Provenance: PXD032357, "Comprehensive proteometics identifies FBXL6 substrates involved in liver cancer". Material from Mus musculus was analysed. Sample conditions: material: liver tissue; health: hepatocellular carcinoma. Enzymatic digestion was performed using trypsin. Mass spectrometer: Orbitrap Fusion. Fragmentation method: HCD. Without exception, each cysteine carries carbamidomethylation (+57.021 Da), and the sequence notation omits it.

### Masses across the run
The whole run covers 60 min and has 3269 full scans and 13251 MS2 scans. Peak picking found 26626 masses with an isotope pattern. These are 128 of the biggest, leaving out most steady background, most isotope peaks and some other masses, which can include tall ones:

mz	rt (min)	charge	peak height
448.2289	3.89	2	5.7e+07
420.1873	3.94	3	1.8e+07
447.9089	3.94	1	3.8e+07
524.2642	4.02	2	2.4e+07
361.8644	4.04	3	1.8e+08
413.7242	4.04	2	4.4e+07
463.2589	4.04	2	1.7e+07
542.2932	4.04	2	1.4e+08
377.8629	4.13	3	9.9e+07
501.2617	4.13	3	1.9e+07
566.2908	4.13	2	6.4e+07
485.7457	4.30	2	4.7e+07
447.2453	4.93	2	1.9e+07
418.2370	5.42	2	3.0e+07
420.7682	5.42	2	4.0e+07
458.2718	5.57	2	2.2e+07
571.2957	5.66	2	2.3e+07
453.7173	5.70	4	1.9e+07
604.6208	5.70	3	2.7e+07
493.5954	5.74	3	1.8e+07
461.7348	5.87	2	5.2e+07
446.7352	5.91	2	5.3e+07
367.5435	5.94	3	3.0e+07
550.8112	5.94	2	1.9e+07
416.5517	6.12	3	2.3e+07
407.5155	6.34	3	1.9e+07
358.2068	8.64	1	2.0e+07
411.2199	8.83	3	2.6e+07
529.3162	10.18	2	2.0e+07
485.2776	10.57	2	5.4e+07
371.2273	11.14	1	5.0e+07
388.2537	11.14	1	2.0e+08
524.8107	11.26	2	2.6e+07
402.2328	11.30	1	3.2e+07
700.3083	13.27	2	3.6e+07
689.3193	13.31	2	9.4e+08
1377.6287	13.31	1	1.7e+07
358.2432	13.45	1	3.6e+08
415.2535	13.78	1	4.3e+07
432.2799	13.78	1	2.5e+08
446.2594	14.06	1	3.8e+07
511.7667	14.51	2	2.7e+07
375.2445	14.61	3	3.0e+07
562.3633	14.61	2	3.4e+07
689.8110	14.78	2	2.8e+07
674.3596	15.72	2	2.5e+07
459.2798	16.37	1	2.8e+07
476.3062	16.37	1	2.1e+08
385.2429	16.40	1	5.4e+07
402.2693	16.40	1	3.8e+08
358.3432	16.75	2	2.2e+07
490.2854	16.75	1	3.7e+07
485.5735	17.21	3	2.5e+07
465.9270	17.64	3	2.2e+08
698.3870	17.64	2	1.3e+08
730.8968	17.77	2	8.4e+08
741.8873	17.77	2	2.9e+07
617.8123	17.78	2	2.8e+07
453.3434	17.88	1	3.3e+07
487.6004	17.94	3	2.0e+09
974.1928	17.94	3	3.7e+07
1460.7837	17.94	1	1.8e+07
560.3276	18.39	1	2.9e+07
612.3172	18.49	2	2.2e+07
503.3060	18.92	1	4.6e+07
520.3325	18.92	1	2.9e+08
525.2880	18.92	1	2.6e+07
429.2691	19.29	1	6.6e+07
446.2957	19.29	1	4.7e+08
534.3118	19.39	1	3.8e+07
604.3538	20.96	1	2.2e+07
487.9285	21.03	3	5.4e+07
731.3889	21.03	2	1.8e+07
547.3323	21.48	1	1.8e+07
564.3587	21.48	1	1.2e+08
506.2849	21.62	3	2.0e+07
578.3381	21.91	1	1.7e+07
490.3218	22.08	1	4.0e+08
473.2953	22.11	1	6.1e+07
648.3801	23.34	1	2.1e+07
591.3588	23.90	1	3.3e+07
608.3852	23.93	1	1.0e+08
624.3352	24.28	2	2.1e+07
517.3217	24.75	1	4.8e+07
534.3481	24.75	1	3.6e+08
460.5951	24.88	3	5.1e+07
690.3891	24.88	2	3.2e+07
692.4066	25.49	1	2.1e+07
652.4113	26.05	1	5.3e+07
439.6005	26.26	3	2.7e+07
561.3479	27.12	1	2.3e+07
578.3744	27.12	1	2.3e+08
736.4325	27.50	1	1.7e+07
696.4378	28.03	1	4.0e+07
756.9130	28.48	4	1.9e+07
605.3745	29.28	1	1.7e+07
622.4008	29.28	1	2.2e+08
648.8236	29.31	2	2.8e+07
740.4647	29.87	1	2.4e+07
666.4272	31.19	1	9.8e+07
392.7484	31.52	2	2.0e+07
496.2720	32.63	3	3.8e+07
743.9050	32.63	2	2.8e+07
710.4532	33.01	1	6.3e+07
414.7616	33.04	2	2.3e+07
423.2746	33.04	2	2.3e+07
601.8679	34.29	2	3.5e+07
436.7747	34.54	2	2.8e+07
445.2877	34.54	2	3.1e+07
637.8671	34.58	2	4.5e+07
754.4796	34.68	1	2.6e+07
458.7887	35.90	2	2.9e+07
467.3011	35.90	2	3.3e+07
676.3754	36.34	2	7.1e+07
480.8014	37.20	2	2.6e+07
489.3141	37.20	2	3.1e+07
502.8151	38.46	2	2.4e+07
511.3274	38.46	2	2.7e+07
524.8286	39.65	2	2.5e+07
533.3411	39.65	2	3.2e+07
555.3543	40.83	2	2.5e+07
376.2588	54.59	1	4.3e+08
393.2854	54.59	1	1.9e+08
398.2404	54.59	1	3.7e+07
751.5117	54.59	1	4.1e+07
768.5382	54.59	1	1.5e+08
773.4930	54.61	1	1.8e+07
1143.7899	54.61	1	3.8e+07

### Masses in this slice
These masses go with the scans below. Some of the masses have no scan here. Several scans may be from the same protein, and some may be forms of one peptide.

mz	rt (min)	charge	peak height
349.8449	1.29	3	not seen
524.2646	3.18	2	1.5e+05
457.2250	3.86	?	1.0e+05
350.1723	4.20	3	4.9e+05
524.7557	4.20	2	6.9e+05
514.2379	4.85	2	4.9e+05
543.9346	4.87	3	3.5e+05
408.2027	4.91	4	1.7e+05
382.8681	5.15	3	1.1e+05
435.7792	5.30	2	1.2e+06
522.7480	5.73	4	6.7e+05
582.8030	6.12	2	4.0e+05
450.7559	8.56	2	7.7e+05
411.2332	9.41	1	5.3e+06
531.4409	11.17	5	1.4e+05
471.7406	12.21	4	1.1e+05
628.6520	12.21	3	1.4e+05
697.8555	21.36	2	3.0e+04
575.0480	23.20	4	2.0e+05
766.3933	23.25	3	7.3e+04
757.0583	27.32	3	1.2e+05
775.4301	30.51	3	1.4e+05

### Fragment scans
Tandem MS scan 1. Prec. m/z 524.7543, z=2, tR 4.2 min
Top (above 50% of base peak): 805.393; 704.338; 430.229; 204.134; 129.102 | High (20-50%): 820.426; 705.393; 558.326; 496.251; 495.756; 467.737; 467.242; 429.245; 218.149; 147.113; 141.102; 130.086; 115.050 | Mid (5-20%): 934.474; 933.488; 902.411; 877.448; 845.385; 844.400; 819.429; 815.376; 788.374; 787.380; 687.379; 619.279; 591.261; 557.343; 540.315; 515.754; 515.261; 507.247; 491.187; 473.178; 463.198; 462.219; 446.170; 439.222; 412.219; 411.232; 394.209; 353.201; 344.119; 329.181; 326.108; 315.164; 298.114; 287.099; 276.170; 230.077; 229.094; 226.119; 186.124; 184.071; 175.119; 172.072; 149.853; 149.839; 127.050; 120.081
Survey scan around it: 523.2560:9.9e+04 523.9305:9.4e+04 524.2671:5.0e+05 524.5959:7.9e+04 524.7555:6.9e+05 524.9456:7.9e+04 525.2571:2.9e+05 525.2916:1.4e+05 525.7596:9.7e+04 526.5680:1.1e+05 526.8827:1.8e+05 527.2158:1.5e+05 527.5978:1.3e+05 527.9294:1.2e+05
Ions assigned:
y1+: 147.11
y2+: 204.13
y4+: 430.23
y5+: 558.33
y6+: 705.39
y6++: 353.20
y7+: 820.43
y8+: 877.45
y8++: 439.22
y9+: 934.47
y9++: 467.74
y10++: 496.25
b2+: 115.05
b3+: 172.07
b4+: 229.09
b5+: 344.12
b6+: 491.19
b7+: 619.28
b9+: 845.39
b10+: 902.41
y1-H2O+: 129.10
y1-NH3+: 130.09
y2-H2O+: 186.12
y3-H2O+: 315.16
y4-H2O+: 412.22
b5-H2O+: 326.11
b6-H2O+: 473.18
a6+: 463.20
prec-H2O++: 515.75
int. GGD: 230.08
int. FK: 276.17
int. GGGD: 287.10
Imm-F: 120.08
Rank 1: GGGGDFKPQ(deam)GK
Confidence in the match: confident, 98%

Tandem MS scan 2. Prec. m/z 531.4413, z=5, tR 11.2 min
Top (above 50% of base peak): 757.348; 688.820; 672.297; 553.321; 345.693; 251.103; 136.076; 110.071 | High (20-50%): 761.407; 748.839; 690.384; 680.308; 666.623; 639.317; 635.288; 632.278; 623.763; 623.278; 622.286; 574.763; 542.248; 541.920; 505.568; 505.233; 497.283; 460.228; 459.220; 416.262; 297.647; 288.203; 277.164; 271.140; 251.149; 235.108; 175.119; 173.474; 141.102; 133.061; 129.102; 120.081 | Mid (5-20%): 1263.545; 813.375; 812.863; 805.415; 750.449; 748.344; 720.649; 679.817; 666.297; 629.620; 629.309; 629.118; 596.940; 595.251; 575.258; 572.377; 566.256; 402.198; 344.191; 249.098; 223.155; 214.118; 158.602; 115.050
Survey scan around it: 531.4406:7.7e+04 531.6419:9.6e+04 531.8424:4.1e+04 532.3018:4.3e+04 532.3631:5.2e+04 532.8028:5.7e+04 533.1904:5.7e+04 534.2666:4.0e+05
Ions assigned:
y1+: 175.12
y2+: 288.20
y3+: 416.26
y4+: 553.32
y4++: 277.16
y5+: 690.38
y5++: 345.69
y6+: 805.42
y7++: 460.23
y9++: 574.76
y10+: 1263.55
y10++: 632.28
y11++: 688.82
y12++: 757.35
y12+++: 505.23
y14+++: 596.94
y15+++: 635.29
b2+: 344.19
b3+: 459.22
b4+: 622.29
y9-NH3++: 566.26
y10-H2O++: 623.28
y10-NH3++: 623.76
y11-H2O++: 679.82
y11-NH3++: 680.31
y12-H2O++: 748.34
y12-NH3++: 748.84
y13-NH3++: 812.86
int. HL-CO: 223.16
int. HL: 251.15
Imm-H: 110.07
Imm-F: 120.08
Imm-Y: 136.08
y12+++ isotope: 505.57
Rank 1: TK(gg)DYQDFQHLDNDNDHHQLR
Confidence in the match: confident, 99%

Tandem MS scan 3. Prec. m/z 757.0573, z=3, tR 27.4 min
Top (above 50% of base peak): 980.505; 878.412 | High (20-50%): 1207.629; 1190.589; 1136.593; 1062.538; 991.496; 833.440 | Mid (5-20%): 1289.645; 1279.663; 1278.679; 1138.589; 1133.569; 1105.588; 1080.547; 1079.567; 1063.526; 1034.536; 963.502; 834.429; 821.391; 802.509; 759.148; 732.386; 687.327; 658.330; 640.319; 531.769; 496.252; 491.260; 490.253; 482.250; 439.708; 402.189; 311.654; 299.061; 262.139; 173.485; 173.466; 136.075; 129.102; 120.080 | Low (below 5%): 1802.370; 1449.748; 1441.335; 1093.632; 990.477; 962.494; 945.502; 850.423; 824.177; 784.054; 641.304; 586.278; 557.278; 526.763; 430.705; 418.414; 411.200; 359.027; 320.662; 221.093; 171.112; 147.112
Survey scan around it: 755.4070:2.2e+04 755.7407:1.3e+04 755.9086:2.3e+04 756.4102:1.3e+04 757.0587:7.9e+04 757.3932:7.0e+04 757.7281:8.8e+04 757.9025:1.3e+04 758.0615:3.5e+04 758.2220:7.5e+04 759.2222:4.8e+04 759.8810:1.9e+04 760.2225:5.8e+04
Ions assigned:
y1+: 147.11
y2+: 262.14
y4+: 490.25
y5+: 732.39
y6+: 833.44
y7+: 980.51
y8+: 1079.57
y9+: 1136.59
y10+: 1207.63
y11+: 1278.68
b5+: 557.28
b6+: 658.33
b7+: 821.39
b7++: 411.20
b8+: 878.41
b8++: 439.71
b9+: 991.50
b9++: 496.25
b10+: 1062.54
b10++: 531.77
b11+: 1133.57
b12+: 1190.59
b13+: 1289.65
y1-H2O+: 129.10
y7-H2O+: 962.49
y7-NH3++: 482.25
b6-H2O+: 640.32
b6-NH3+: 641.30
b6-H2O++: 320.66
b7-H2O++: 402.19
b8-H2O++: 430.71
a9+: 963.50
a10+: 1034.54
int. GL: 171.11
int. YG: 221.09
int. FTK(gg): 491.26
int. K(gg)DLD: 586.28
Imm-F: 120.08
Imm-Y: 136.08
Rank 1: RANNTTYGLAAGVFTK(gg)DLDK
Confidence in the match: confident, 99%

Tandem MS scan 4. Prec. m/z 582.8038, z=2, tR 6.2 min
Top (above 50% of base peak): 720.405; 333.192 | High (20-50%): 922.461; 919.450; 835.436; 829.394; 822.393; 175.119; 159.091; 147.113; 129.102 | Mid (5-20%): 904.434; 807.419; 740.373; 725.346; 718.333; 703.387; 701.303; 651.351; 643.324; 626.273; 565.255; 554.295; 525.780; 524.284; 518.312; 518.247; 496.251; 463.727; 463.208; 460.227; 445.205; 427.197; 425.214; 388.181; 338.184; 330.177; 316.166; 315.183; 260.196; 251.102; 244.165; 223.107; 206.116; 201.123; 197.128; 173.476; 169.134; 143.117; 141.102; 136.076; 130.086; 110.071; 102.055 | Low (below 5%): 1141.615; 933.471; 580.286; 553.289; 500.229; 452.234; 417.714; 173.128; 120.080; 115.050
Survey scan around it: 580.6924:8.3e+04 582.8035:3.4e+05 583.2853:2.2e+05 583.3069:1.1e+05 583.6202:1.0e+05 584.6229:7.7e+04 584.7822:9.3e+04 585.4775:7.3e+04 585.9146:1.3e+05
Ions assigned:
y1+: 175.12
y2+: 338.18
y3+: 425.21
y4+: 524.28
y6+: 720.41
y7+: 835.44
y8+: 922.46
b2+: 330.18
b3+: 445.21
y6-NH3+: 703.39
b3-H2O+: 427.20
Imm-Y: 136.08
Rank 1: K(gg)SDPVVSYR
Confidence in the match: confident, 99%

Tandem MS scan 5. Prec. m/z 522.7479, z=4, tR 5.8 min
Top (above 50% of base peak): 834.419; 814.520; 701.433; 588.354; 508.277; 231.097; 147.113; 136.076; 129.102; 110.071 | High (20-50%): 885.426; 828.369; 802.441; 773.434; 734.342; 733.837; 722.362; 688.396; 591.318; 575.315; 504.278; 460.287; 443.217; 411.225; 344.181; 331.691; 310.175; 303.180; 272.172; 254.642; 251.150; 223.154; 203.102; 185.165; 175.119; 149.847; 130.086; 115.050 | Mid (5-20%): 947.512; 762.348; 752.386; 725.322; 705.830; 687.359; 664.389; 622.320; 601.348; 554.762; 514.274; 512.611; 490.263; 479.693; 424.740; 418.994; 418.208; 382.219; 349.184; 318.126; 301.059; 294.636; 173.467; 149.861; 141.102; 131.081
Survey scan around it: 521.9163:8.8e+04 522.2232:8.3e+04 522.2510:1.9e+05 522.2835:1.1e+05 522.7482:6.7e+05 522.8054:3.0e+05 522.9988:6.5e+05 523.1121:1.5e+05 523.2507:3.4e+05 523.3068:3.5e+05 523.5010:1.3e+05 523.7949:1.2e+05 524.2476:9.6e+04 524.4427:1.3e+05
Ions assigned:
y1+: 147.11
y2+: 310.18
y3+: 411.23
y4+: 508.28
y4++: 254.64
y5+: 622.32
y9++: 554.76
b2+: 251.15
b11++: 733.84
y1-H2O+: 129.10
y1-NH3+: 130.09
y4-H2O+: 490.26
y6-NH3+: 734.34
b11-NH3++: 725.32
a2+: 223.15
Imm-H: 110.07
Imm-Y: 136.08
Rank 1: HLNK(gg)MQNHGYENPTYK
Confidence in the match: probable, 90%

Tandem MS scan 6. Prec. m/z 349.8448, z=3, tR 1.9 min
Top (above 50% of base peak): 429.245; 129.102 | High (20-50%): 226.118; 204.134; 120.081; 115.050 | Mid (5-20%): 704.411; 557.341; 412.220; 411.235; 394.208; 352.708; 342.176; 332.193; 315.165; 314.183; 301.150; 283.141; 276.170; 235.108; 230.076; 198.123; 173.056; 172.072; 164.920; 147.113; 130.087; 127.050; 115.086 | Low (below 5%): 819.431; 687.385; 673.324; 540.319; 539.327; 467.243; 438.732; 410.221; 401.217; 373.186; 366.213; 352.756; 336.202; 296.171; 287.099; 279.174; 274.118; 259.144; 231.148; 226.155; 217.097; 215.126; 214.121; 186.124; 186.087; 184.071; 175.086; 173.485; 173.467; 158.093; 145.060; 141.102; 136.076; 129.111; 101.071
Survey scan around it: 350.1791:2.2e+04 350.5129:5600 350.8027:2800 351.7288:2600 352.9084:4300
Relative to scan 1, this peptide measures about 0.98 Da lighter. Recurring here: scan 1's b2+, b3+, y1+ and y2+. Moved by the same mass, divided by the ion's charge: that scan's y4+ to 429.25, y5+ to 557.34, y6+ to 704.41, y6++ to 352.71, y7+ to 819.43.
Ions assigned:
y1+: 147.11
y2+: 204.13
y3+: 332.19
y4+: 429.25
y4++: 215.13
y5+: 557.34
y5++: 279.17
y6+: 704.41
y6++: 352.71
y7+: 819.43
y7++: 410.22
y8++: 438.73
y9++: 467.24
b2+: 115.05
b3+: 172.07
y1-H2O+: 129.10
y1-NH3+: 130.09
y2-H2O+: 186.12
y3-H2O+: 314.18
y3-NH3+: 315.17
y4-H2O+: 411.24
y4-NH3+: 412.22
y5-NH3+: 540.32
y6-NH3+: 687.39
y7-H2O++: 401.22
int. GD-CO: 145.06
int. QG-CO: 158.09
int. GD: 173.06
int. QG: 186.09
int. PQ-CO: 198.12
int. PQ: 226.12
int. KP: 226.16
int. GGD: 230.08
int. FK: 276.17
int. PQG: 283.14
int. GGGD: 287.10
Imm-Q: 101.07
Imm-F: 120.08
Rank 1: GGGGDFKPQGK
Confidence in the match: confident, 99%

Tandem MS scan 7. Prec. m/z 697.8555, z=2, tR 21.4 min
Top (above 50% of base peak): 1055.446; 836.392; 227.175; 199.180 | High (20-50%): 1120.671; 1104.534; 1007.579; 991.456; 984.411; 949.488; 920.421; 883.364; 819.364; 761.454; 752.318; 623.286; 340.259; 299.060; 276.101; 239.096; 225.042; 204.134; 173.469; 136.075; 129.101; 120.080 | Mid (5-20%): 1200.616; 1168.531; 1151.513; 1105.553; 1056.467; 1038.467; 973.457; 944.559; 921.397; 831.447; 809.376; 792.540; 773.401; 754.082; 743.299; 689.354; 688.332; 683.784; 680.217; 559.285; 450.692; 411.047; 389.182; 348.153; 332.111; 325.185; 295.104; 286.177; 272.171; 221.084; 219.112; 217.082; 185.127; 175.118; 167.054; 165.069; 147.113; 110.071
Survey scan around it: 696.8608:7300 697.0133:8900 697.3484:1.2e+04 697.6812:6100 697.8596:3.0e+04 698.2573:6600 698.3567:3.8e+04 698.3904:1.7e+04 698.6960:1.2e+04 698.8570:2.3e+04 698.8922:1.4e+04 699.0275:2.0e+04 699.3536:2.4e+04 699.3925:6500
Ions assigned:
y1+: 147.11
y2+: 204.13
y6+: 623.29
y7+: 752.32
y8+: 883.36
y9+: 984.41
y10+: 1055.45
y11+: 1168.53
b2+: 227.18
b3+: 340.26
y1-H2O+: 129.10
y6-CH4SO+: 559.29
y8-CH4SO+: 819.36
y10-CH4SO+: 991.46
y11-CH4SO+: 1104.53
y11-NH3+: 1151.51
a2+: 199.18
int. LAT: 286.18
Rank 1: LLLATMESM(ox)NAGK
Confidence in the match: confident, 99%

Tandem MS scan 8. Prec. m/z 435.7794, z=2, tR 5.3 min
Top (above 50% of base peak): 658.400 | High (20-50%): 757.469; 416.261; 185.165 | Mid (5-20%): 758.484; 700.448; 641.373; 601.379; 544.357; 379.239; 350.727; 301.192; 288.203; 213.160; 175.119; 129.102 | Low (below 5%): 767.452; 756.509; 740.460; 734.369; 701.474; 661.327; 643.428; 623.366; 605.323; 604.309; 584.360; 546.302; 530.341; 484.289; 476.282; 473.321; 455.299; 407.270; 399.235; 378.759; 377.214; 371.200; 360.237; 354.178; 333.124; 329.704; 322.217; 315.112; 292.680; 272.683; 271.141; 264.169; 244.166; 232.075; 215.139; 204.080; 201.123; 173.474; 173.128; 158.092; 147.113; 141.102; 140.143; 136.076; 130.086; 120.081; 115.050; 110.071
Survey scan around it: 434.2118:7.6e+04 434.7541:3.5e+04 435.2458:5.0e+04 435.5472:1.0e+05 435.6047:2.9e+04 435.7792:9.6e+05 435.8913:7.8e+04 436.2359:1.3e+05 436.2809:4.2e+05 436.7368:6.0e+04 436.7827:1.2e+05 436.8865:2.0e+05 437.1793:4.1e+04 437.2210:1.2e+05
Ions assigned:
y1+: 175.12
y2+: 288.20
y3+: 530.34
y4+: 643.43
y4++: 322.22
y5+: 700.45
y5++: 350.73
y6+: 757.47
y6++: 379.24
y1-NH3+: 158.09
Rank 1: IGGIK(gg)LR
Confidence in the match: probable, 95%

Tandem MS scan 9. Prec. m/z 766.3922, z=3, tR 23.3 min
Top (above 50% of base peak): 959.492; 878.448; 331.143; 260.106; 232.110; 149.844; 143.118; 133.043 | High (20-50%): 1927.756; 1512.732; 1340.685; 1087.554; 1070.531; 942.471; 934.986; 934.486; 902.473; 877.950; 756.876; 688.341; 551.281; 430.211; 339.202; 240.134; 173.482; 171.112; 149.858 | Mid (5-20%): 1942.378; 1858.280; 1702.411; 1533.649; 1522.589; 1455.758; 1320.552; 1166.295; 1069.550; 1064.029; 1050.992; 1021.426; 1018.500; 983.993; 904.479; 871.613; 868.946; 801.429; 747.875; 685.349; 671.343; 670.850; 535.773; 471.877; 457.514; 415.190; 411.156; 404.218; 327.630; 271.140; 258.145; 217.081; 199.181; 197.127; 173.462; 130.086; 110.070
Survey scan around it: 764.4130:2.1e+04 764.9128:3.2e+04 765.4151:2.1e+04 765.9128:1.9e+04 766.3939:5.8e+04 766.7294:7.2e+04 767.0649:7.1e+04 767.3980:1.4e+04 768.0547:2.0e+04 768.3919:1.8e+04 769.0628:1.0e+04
Ions assigned:
y3+: 404.22
y4+: 551.28
y5+: 688.34
y6+: 801.43
y7+: 902.47
y8+: 959.49
y9+: 1087.55
y12+: 1340.69
y12++: 670.85
y14+: 1512.73
y14++: 756.88
y15++: 877.95
y16++: 934.49
y18++: 1064.03
b2+: 171.11
b3+: 331.14
b4+: 430.21
y1-NH3+: 130.09
y2-NH3+: 258.15
y8-NH3+: 942.47
y9-H2O+: 1069.55
y9-NH3+: 1070.53
y9-NH3++: 535.77
y14-H2O++: 747.88
y15-H2O++: 868.95
a2+: 143.12
int. PV: 197.13
int. VC-CO: 232.11
int. VC: 260.11
int. K(gg)GD: 415.19
Imm-H: 110.07
Imm-C(cam): 133.04
y15++ isotope: 878.45
y16++ isotope: 934.99
Rank 1: AVCVLK(gg)GDGPVQGTIHFEQK
Confidence in the match: confident, 99%

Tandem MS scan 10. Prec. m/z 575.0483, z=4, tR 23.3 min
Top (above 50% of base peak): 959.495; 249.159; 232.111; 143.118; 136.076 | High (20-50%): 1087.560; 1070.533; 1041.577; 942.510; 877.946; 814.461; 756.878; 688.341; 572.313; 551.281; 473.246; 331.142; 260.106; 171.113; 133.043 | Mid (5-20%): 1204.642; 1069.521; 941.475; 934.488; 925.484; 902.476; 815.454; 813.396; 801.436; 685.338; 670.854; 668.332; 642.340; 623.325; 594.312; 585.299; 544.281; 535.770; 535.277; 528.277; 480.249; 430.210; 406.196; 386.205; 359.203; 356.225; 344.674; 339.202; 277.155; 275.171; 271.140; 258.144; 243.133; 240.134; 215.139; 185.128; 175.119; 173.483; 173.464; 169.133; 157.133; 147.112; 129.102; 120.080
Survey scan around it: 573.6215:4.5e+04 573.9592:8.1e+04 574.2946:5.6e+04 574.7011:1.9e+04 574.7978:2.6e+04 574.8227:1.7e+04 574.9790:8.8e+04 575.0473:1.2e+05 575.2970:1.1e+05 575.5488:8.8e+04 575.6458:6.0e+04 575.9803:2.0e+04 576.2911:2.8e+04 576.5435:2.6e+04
Same neutral mass as scan 9, in a different charge state and at about the same time. Shared peaks include that scan's y6+, y7+, y8+, y9+, y12++, y14++, y15++ and y16++.
Ions assigned:
y1+: 147.11
y2+: 275.17
y4+: 551.28
y5+: 688.34
y5++: 344.67
y6+: 801.44
y7+: 902.48
y8+: 959.50
y8++: 480.25
y9+: 1087.56
y9++: 544.28
y11++: 642.34
y12++: 670.85
y14++: 756.88
y15++: 877.95
y16++: 934.49
y16+++: 623.33
b2+: 171.11
b3+: 331.14
b4+: 430.21
y1-H2O+: 129.10
y2-NH3+: 258.14
y3-H2O+: 386.21
y8-H2O+: 941.48
y9-NH3+: 1070.53
y9-H2O++: 535.28
y9-NH3++: 535.77
y10-NH3++: 585.30
y16-H2O++: 925.48
a2+: 143.12
int. TI: 215.14
int. VC-CO: 232.11
int. VC: 260.11
int. LK(gg)GD: 528.28
Imm-F: 120.08
Imm-C(cam): 133.04
Rank 1: AVCVLK(gg)GDGPVQGTIHFEQK
Confidence in the match: confident, 99%

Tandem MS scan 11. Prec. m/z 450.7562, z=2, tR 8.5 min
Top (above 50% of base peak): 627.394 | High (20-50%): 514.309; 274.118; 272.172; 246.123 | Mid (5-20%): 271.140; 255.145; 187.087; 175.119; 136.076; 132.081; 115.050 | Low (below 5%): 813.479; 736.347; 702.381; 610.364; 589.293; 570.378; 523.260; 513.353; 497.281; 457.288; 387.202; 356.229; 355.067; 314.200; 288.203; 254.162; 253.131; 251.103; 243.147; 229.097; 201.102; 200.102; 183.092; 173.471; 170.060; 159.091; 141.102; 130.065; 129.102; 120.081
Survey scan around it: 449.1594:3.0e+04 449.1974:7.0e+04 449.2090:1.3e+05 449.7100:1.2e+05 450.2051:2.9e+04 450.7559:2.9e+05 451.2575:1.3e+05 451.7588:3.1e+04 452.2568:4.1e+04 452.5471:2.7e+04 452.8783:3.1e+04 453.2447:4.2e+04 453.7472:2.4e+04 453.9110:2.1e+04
Ions assigned: -
Rank 1: unknown

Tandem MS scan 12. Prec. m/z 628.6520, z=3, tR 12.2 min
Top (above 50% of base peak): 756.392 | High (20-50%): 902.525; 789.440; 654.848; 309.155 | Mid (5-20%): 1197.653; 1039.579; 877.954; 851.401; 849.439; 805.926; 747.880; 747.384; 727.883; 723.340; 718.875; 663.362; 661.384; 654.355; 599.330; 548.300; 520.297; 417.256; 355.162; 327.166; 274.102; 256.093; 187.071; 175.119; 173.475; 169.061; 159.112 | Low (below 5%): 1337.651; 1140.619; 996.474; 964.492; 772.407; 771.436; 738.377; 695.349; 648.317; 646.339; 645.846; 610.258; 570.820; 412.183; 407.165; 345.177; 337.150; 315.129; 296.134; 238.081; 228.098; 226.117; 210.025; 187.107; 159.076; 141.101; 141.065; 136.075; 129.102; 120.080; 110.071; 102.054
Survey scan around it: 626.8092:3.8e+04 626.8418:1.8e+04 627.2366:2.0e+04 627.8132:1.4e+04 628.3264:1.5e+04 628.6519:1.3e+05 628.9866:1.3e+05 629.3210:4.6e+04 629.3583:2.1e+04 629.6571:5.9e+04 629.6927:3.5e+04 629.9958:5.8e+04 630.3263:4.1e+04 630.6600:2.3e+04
Ions assigned:
y1+: 175.12
y2+: 417.26
y3+: 548.30
y4+: 661.38
y5+: 789.44
y6+: 902.53
y7+: 1039.58
y7++: 520.30
y8+: 1140.62
y8++: 570.82
y9+: 1197.65
y9++: 599.33
y10++: 663.36
y11++: 727.88
y12++: 756.39
y13++: 805.93
y14++: 849.44
y15++: 877.95
b2+: 187.07
b3+: 274.10
y5-NH3+: 772.41
y10-H2O++: 654.36
y10-NH3++: 654.85
y11-H2O++: 718.88
y12-H2O++: 747.38
y12-NH3++: 747.88
b2-H2O+: 169.06
b3-H2O+: 256.09
b4-H2O+: 355.16
b5-H2O+: 412.18
a1+: 102.05
a2+: 159.08
int. SV-CO: 159.11
int. SV: 187.11
int. GTH: 296.13
int. GEQ: 315.13
Imm-H: 110.07
Rank 1: EGSVGEQGTHLQLMK(gg)R
Confidence in the match: confident, 99%

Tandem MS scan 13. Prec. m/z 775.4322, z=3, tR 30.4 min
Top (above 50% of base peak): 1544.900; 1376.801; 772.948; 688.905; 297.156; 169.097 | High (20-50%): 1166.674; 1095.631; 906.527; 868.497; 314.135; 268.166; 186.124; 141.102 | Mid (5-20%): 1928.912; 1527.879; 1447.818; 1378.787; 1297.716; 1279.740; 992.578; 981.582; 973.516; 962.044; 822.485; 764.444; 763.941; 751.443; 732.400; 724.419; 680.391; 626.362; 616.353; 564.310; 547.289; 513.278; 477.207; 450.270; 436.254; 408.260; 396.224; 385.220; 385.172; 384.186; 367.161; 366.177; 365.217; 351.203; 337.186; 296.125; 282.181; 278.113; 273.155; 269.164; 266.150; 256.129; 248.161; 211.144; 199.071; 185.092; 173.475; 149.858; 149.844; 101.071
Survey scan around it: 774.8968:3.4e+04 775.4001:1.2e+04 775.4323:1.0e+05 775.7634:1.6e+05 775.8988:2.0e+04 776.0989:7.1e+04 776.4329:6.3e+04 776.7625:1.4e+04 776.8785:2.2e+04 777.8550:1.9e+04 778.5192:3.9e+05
Ions assigned:
y2+: 248.16
y3+: 385.22
y4+: 513.28
y5+: 626.36
y6+: 868.50
y7+: 981.58
y8+: 1095.63
y9+: 1166.67
y10+: 1279.74
y11+: 1376.80
y11++: 688.91
y12+: 1447.82
y12++: 724.42
y13+: 1544.90
y13++: 772.95
y14++: 822.49
y16++: 906.53
b3+: 314.14
b4+: 385.17
y11-NH3++: 680.39
y13-NH3+: 1527.88
y13-H2O++: 763.94
y13-NH3++: 764.44
y17-NH3++: 962.04
b2-H2O+: 199.07
b3-H2O+: 296.13
b4-H2O+: 367.16
int. PA-CO: 141.10
int. PA: 169.10
int. SP: 185.09
int. PL: 211.14
int. SPA: 256.13
int. PAP: 266.15
int. PAV: 268.17
int. APL: 282.18
int. PAQ: 297.16
int. PAVP: 365.22
int. SPAQ: 384.19
int. QPAV: 396.22
int. PAVPA: 436.25
int. PAPLA: 450.27
int. PAQPAV: 564.31
int. PLANLK(gg): 751.44
Imm-Q: 101.07
Rank 1: (ac)-SSPAQPAVPAPLANLK(gg)IQHTK
Confidence in the match: confident, 99%

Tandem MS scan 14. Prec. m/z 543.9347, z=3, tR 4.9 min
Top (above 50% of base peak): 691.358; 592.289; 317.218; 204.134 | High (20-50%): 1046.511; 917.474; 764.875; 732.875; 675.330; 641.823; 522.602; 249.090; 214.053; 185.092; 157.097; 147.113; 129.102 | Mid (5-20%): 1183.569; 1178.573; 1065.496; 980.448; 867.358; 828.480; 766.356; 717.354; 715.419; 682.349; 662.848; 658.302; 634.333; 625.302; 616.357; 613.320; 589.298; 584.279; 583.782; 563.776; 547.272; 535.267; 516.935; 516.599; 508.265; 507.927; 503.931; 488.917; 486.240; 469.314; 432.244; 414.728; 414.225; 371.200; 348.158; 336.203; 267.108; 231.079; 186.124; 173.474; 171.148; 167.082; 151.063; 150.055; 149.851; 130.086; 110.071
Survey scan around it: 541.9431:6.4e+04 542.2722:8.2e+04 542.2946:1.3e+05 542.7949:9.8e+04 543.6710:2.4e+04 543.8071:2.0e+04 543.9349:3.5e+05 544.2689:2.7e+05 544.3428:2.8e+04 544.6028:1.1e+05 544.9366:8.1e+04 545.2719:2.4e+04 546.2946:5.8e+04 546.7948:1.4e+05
Ions assigned:
y1+: 147.11
y2+: 204.13
y3+: 317.22
y4+: 432.24
y5+: 547.27
y6+: 675.33
y7+: 917.47
y8+: 1046.51
y9+: 1183.57
y9++: 592.29
y10++: 641.82
y11++: 691.36
y12++: 764.88
b2+: 249.09
b3+: 348.16
y1-H2O+: 129.10
y1-NH3+: 130.09
y2-H2O+: 186.12
y6-NH3+: 658.30
y11-H2O++: 682.35
y12-CH4SO++: 732.88
b2-CH4SO+: 185.09
b2-H2O+: 231.08
prec-CH4SO+++: 522.60
int. HE: 267.11
int. VVH: 336.20
Imm-H: 110.07
Rank 1: TM(ox)VVHEK(gg)QDDLGK
Confidence in the match: confident, 99%

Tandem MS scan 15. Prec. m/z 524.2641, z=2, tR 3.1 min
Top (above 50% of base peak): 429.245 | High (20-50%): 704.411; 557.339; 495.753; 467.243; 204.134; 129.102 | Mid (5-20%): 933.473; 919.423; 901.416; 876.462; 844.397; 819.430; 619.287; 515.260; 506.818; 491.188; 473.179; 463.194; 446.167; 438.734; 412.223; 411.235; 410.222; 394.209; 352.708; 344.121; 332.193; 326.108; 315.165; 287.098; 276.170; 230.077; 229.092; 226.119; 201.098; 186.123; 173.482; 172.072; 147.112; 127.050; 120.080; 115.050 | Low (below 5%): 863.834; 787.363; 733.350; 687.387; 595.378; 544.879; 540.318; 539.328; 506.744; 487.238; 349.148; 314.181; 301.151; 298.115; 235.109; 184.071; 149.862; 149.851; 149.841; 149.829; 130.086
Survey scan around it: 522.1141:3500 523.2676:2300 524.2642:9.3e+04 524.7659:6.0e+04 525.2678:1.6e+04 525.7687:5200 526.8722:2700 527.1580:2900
Same neutral mass as scan 6, at another charge. The peaks in common include scan 6's y4+, y5+, y6+, y6++, y7+, y7++, y8++ and y9++.
Ions assigned:
y1+: 147.11
y2+: 204.13
y3+: 332.19
y4+: 429.25
y5+: 557.34
y6+: 704.41
y6++: 352.71
y7+: 819.43
y7++: 410.22
y8+: 876.46
y8++: 438.73
y9+: 933.47
y9++: 467.24
y10++: 495.75
b2+: 115.05
b3+: 172.07
b4+: 229.09
b5+: 344.12
b6+: 491.19
b7+: 619.29
b9+: 844.40
b10+: 901.42
y1-H2O+: 129.10
y1-NH3+: 130.09
y2-H2O+: 186.12
y3-H2O+: 314.18
y3-NH3+: 315.17
y4-H2O+: 411.24
y4-NH3+: 412.22
y5-NH3+: 540.32
y6-NH3+: 687.39
y10-NH3++: 487.24
b5-H2O+: 326.11
b6-H2O+: 473.18
a4+: 201.10
a6+: 463.19
prec-H2O++: 515.26
int. PQ: 226.12
int. GGD: 230.08
int. FK: 276.17
int. GGGD: 287.10
Imm-F: 120.08
Rank 1: GGGGDFKPQGK
Confidence in the match: confident, 99%

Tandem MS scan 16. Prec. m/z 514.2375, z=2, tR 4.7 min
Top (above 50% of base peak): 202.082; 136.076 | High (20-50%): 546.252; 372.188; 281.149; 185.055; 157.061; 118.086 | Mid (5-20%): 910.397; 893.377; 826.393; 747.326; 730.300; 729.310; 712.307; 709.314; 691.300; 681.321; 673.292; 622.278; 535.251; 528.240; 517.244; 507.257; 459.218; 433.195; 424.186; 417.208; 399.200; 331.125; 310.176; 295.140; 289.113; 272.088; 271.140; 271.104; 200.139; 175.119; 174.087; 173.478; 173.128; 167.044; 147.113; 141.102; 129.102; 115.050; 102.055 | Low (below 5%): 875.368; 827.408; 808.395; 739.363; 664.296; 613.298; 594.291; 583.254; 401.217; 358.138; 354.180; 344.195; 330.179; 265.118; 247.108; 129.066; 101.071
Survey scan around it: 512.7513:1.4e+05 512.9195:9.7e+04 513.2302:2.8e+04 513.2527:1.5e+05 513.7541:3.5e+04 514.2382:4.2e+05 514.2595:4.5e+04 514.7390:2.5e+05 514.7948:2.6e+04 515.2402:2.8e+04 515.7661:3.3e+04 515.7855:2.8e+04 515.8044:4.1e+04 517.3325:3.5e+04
Ions assigned:
y1+: 118.09
y2+: 281.15
y5+: 739.36
y6+: 826.39
b2+: 202.08
b3+: 289.11
b6+: 747.33
b7+: 910.40
b2-NH3+: 185.06
b3-H2O+: 271.10
b3-NH3+: 272.09
b4-H2O+: 358.14
b6-H2O+: 729.31
b6-NH3+: 730.30
a2+: 174.09
int. SK(gg): 330.18
int. K(gg)E-CO: 344.20
int. K(gg)E-H2O: 354.18
int. K(gg)E: 372.19
int. SSK(gg)-H2O: 399.20
int. SSK(gg): 417.21
int. SK(gg)E: 459.22
int. K(gg)EY-H2O: 517.24
int. K(gg)EY: 535.25
int. SSK(gg)E: 546.25
Imm-E: 102.06
Imm-Y: 136.08
Rank 1: SNSSK(gg)EYV
Confidence in the match: probable, 95%

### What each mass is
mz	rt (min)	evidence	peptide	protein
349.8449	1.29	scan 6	GGGGDFKPQGK	Ncl
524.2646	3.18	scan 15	GGGGDFKPQGK	Ncl
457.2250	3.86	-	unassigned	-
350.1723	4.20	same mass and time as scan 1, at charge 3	GGGGDFKPQ(deam)GK	Ncl
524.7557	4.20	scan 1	GGGGDFKPQ(deam)GK	Ncl
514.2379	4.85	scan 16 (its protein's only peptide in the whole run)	SNSSK(gg)EYV	Cldn7 (rests on one peptide)
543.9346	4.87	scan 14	TM(ox)VVHEK(gg)QDDLGK	Sod1
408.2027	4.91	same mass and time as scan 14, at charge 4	TM(ox)VVHEK(gg)QDDLGK	Sod1
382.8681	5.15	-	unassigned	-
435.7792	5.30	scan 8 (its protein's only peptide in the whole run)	IGGIK(gg)LR	Fgfr3 (rests on one peptide)
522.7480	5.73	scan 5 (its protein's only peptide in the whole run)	HLNK(gg)MQNHGYENPTYK	Aplp2 (rests on one peptide)
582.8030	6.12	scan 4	K(gg)SDPVVSYR	Eef2
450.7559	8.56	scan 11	unassigned	-
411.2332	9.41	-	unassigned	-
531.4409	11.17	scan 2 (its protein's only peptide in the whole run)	TK(gg)DYQDFQHLDNDNDHHQLR	Asgr1 (rests on one peptide)
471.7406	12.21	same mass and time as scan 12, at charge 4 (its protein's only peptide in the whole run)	EGSVGEQGTHLQLMK(gg)R	Tap1 (rests on one peptide)
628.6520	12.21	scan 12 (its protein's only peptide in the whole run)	EGSVGEQGTHLQLMK(gg)R	Tap1 (rests on one peptide)
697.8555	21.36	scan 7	LLLATMESM(ox)NAGK	Aldh1a7
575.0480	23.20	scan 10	AVCVLK(gg)GDGPVQGTIHFEQK	Sod1
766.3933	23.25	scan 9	AVCVLK(gg)GDGPVQGTIHFEQK	Sod1
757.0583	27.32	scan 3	RANNTTYGLAAGVFTK(gg)DLDK	Aldh1a7
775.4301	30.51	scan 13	(ac)-SSPAQPAVPAPLANLK(gg)IQHTK	Aldh1a7

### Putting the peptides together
- Scans 3, 7 and 13: 3 peptides of Aldehyde dehydrogenase, cytosolic 1 (Aldh1a7, O35945). These scans cover residues 2-22, 101-113 and 420-439 of its 501 residues.
- Scans 9, 10 and 14: 2 peptides of Superoxide dismutase [Cu-Zn] (Sod1, P08228). These scans cover residues 5-24 and 117-129 of its 154 residues.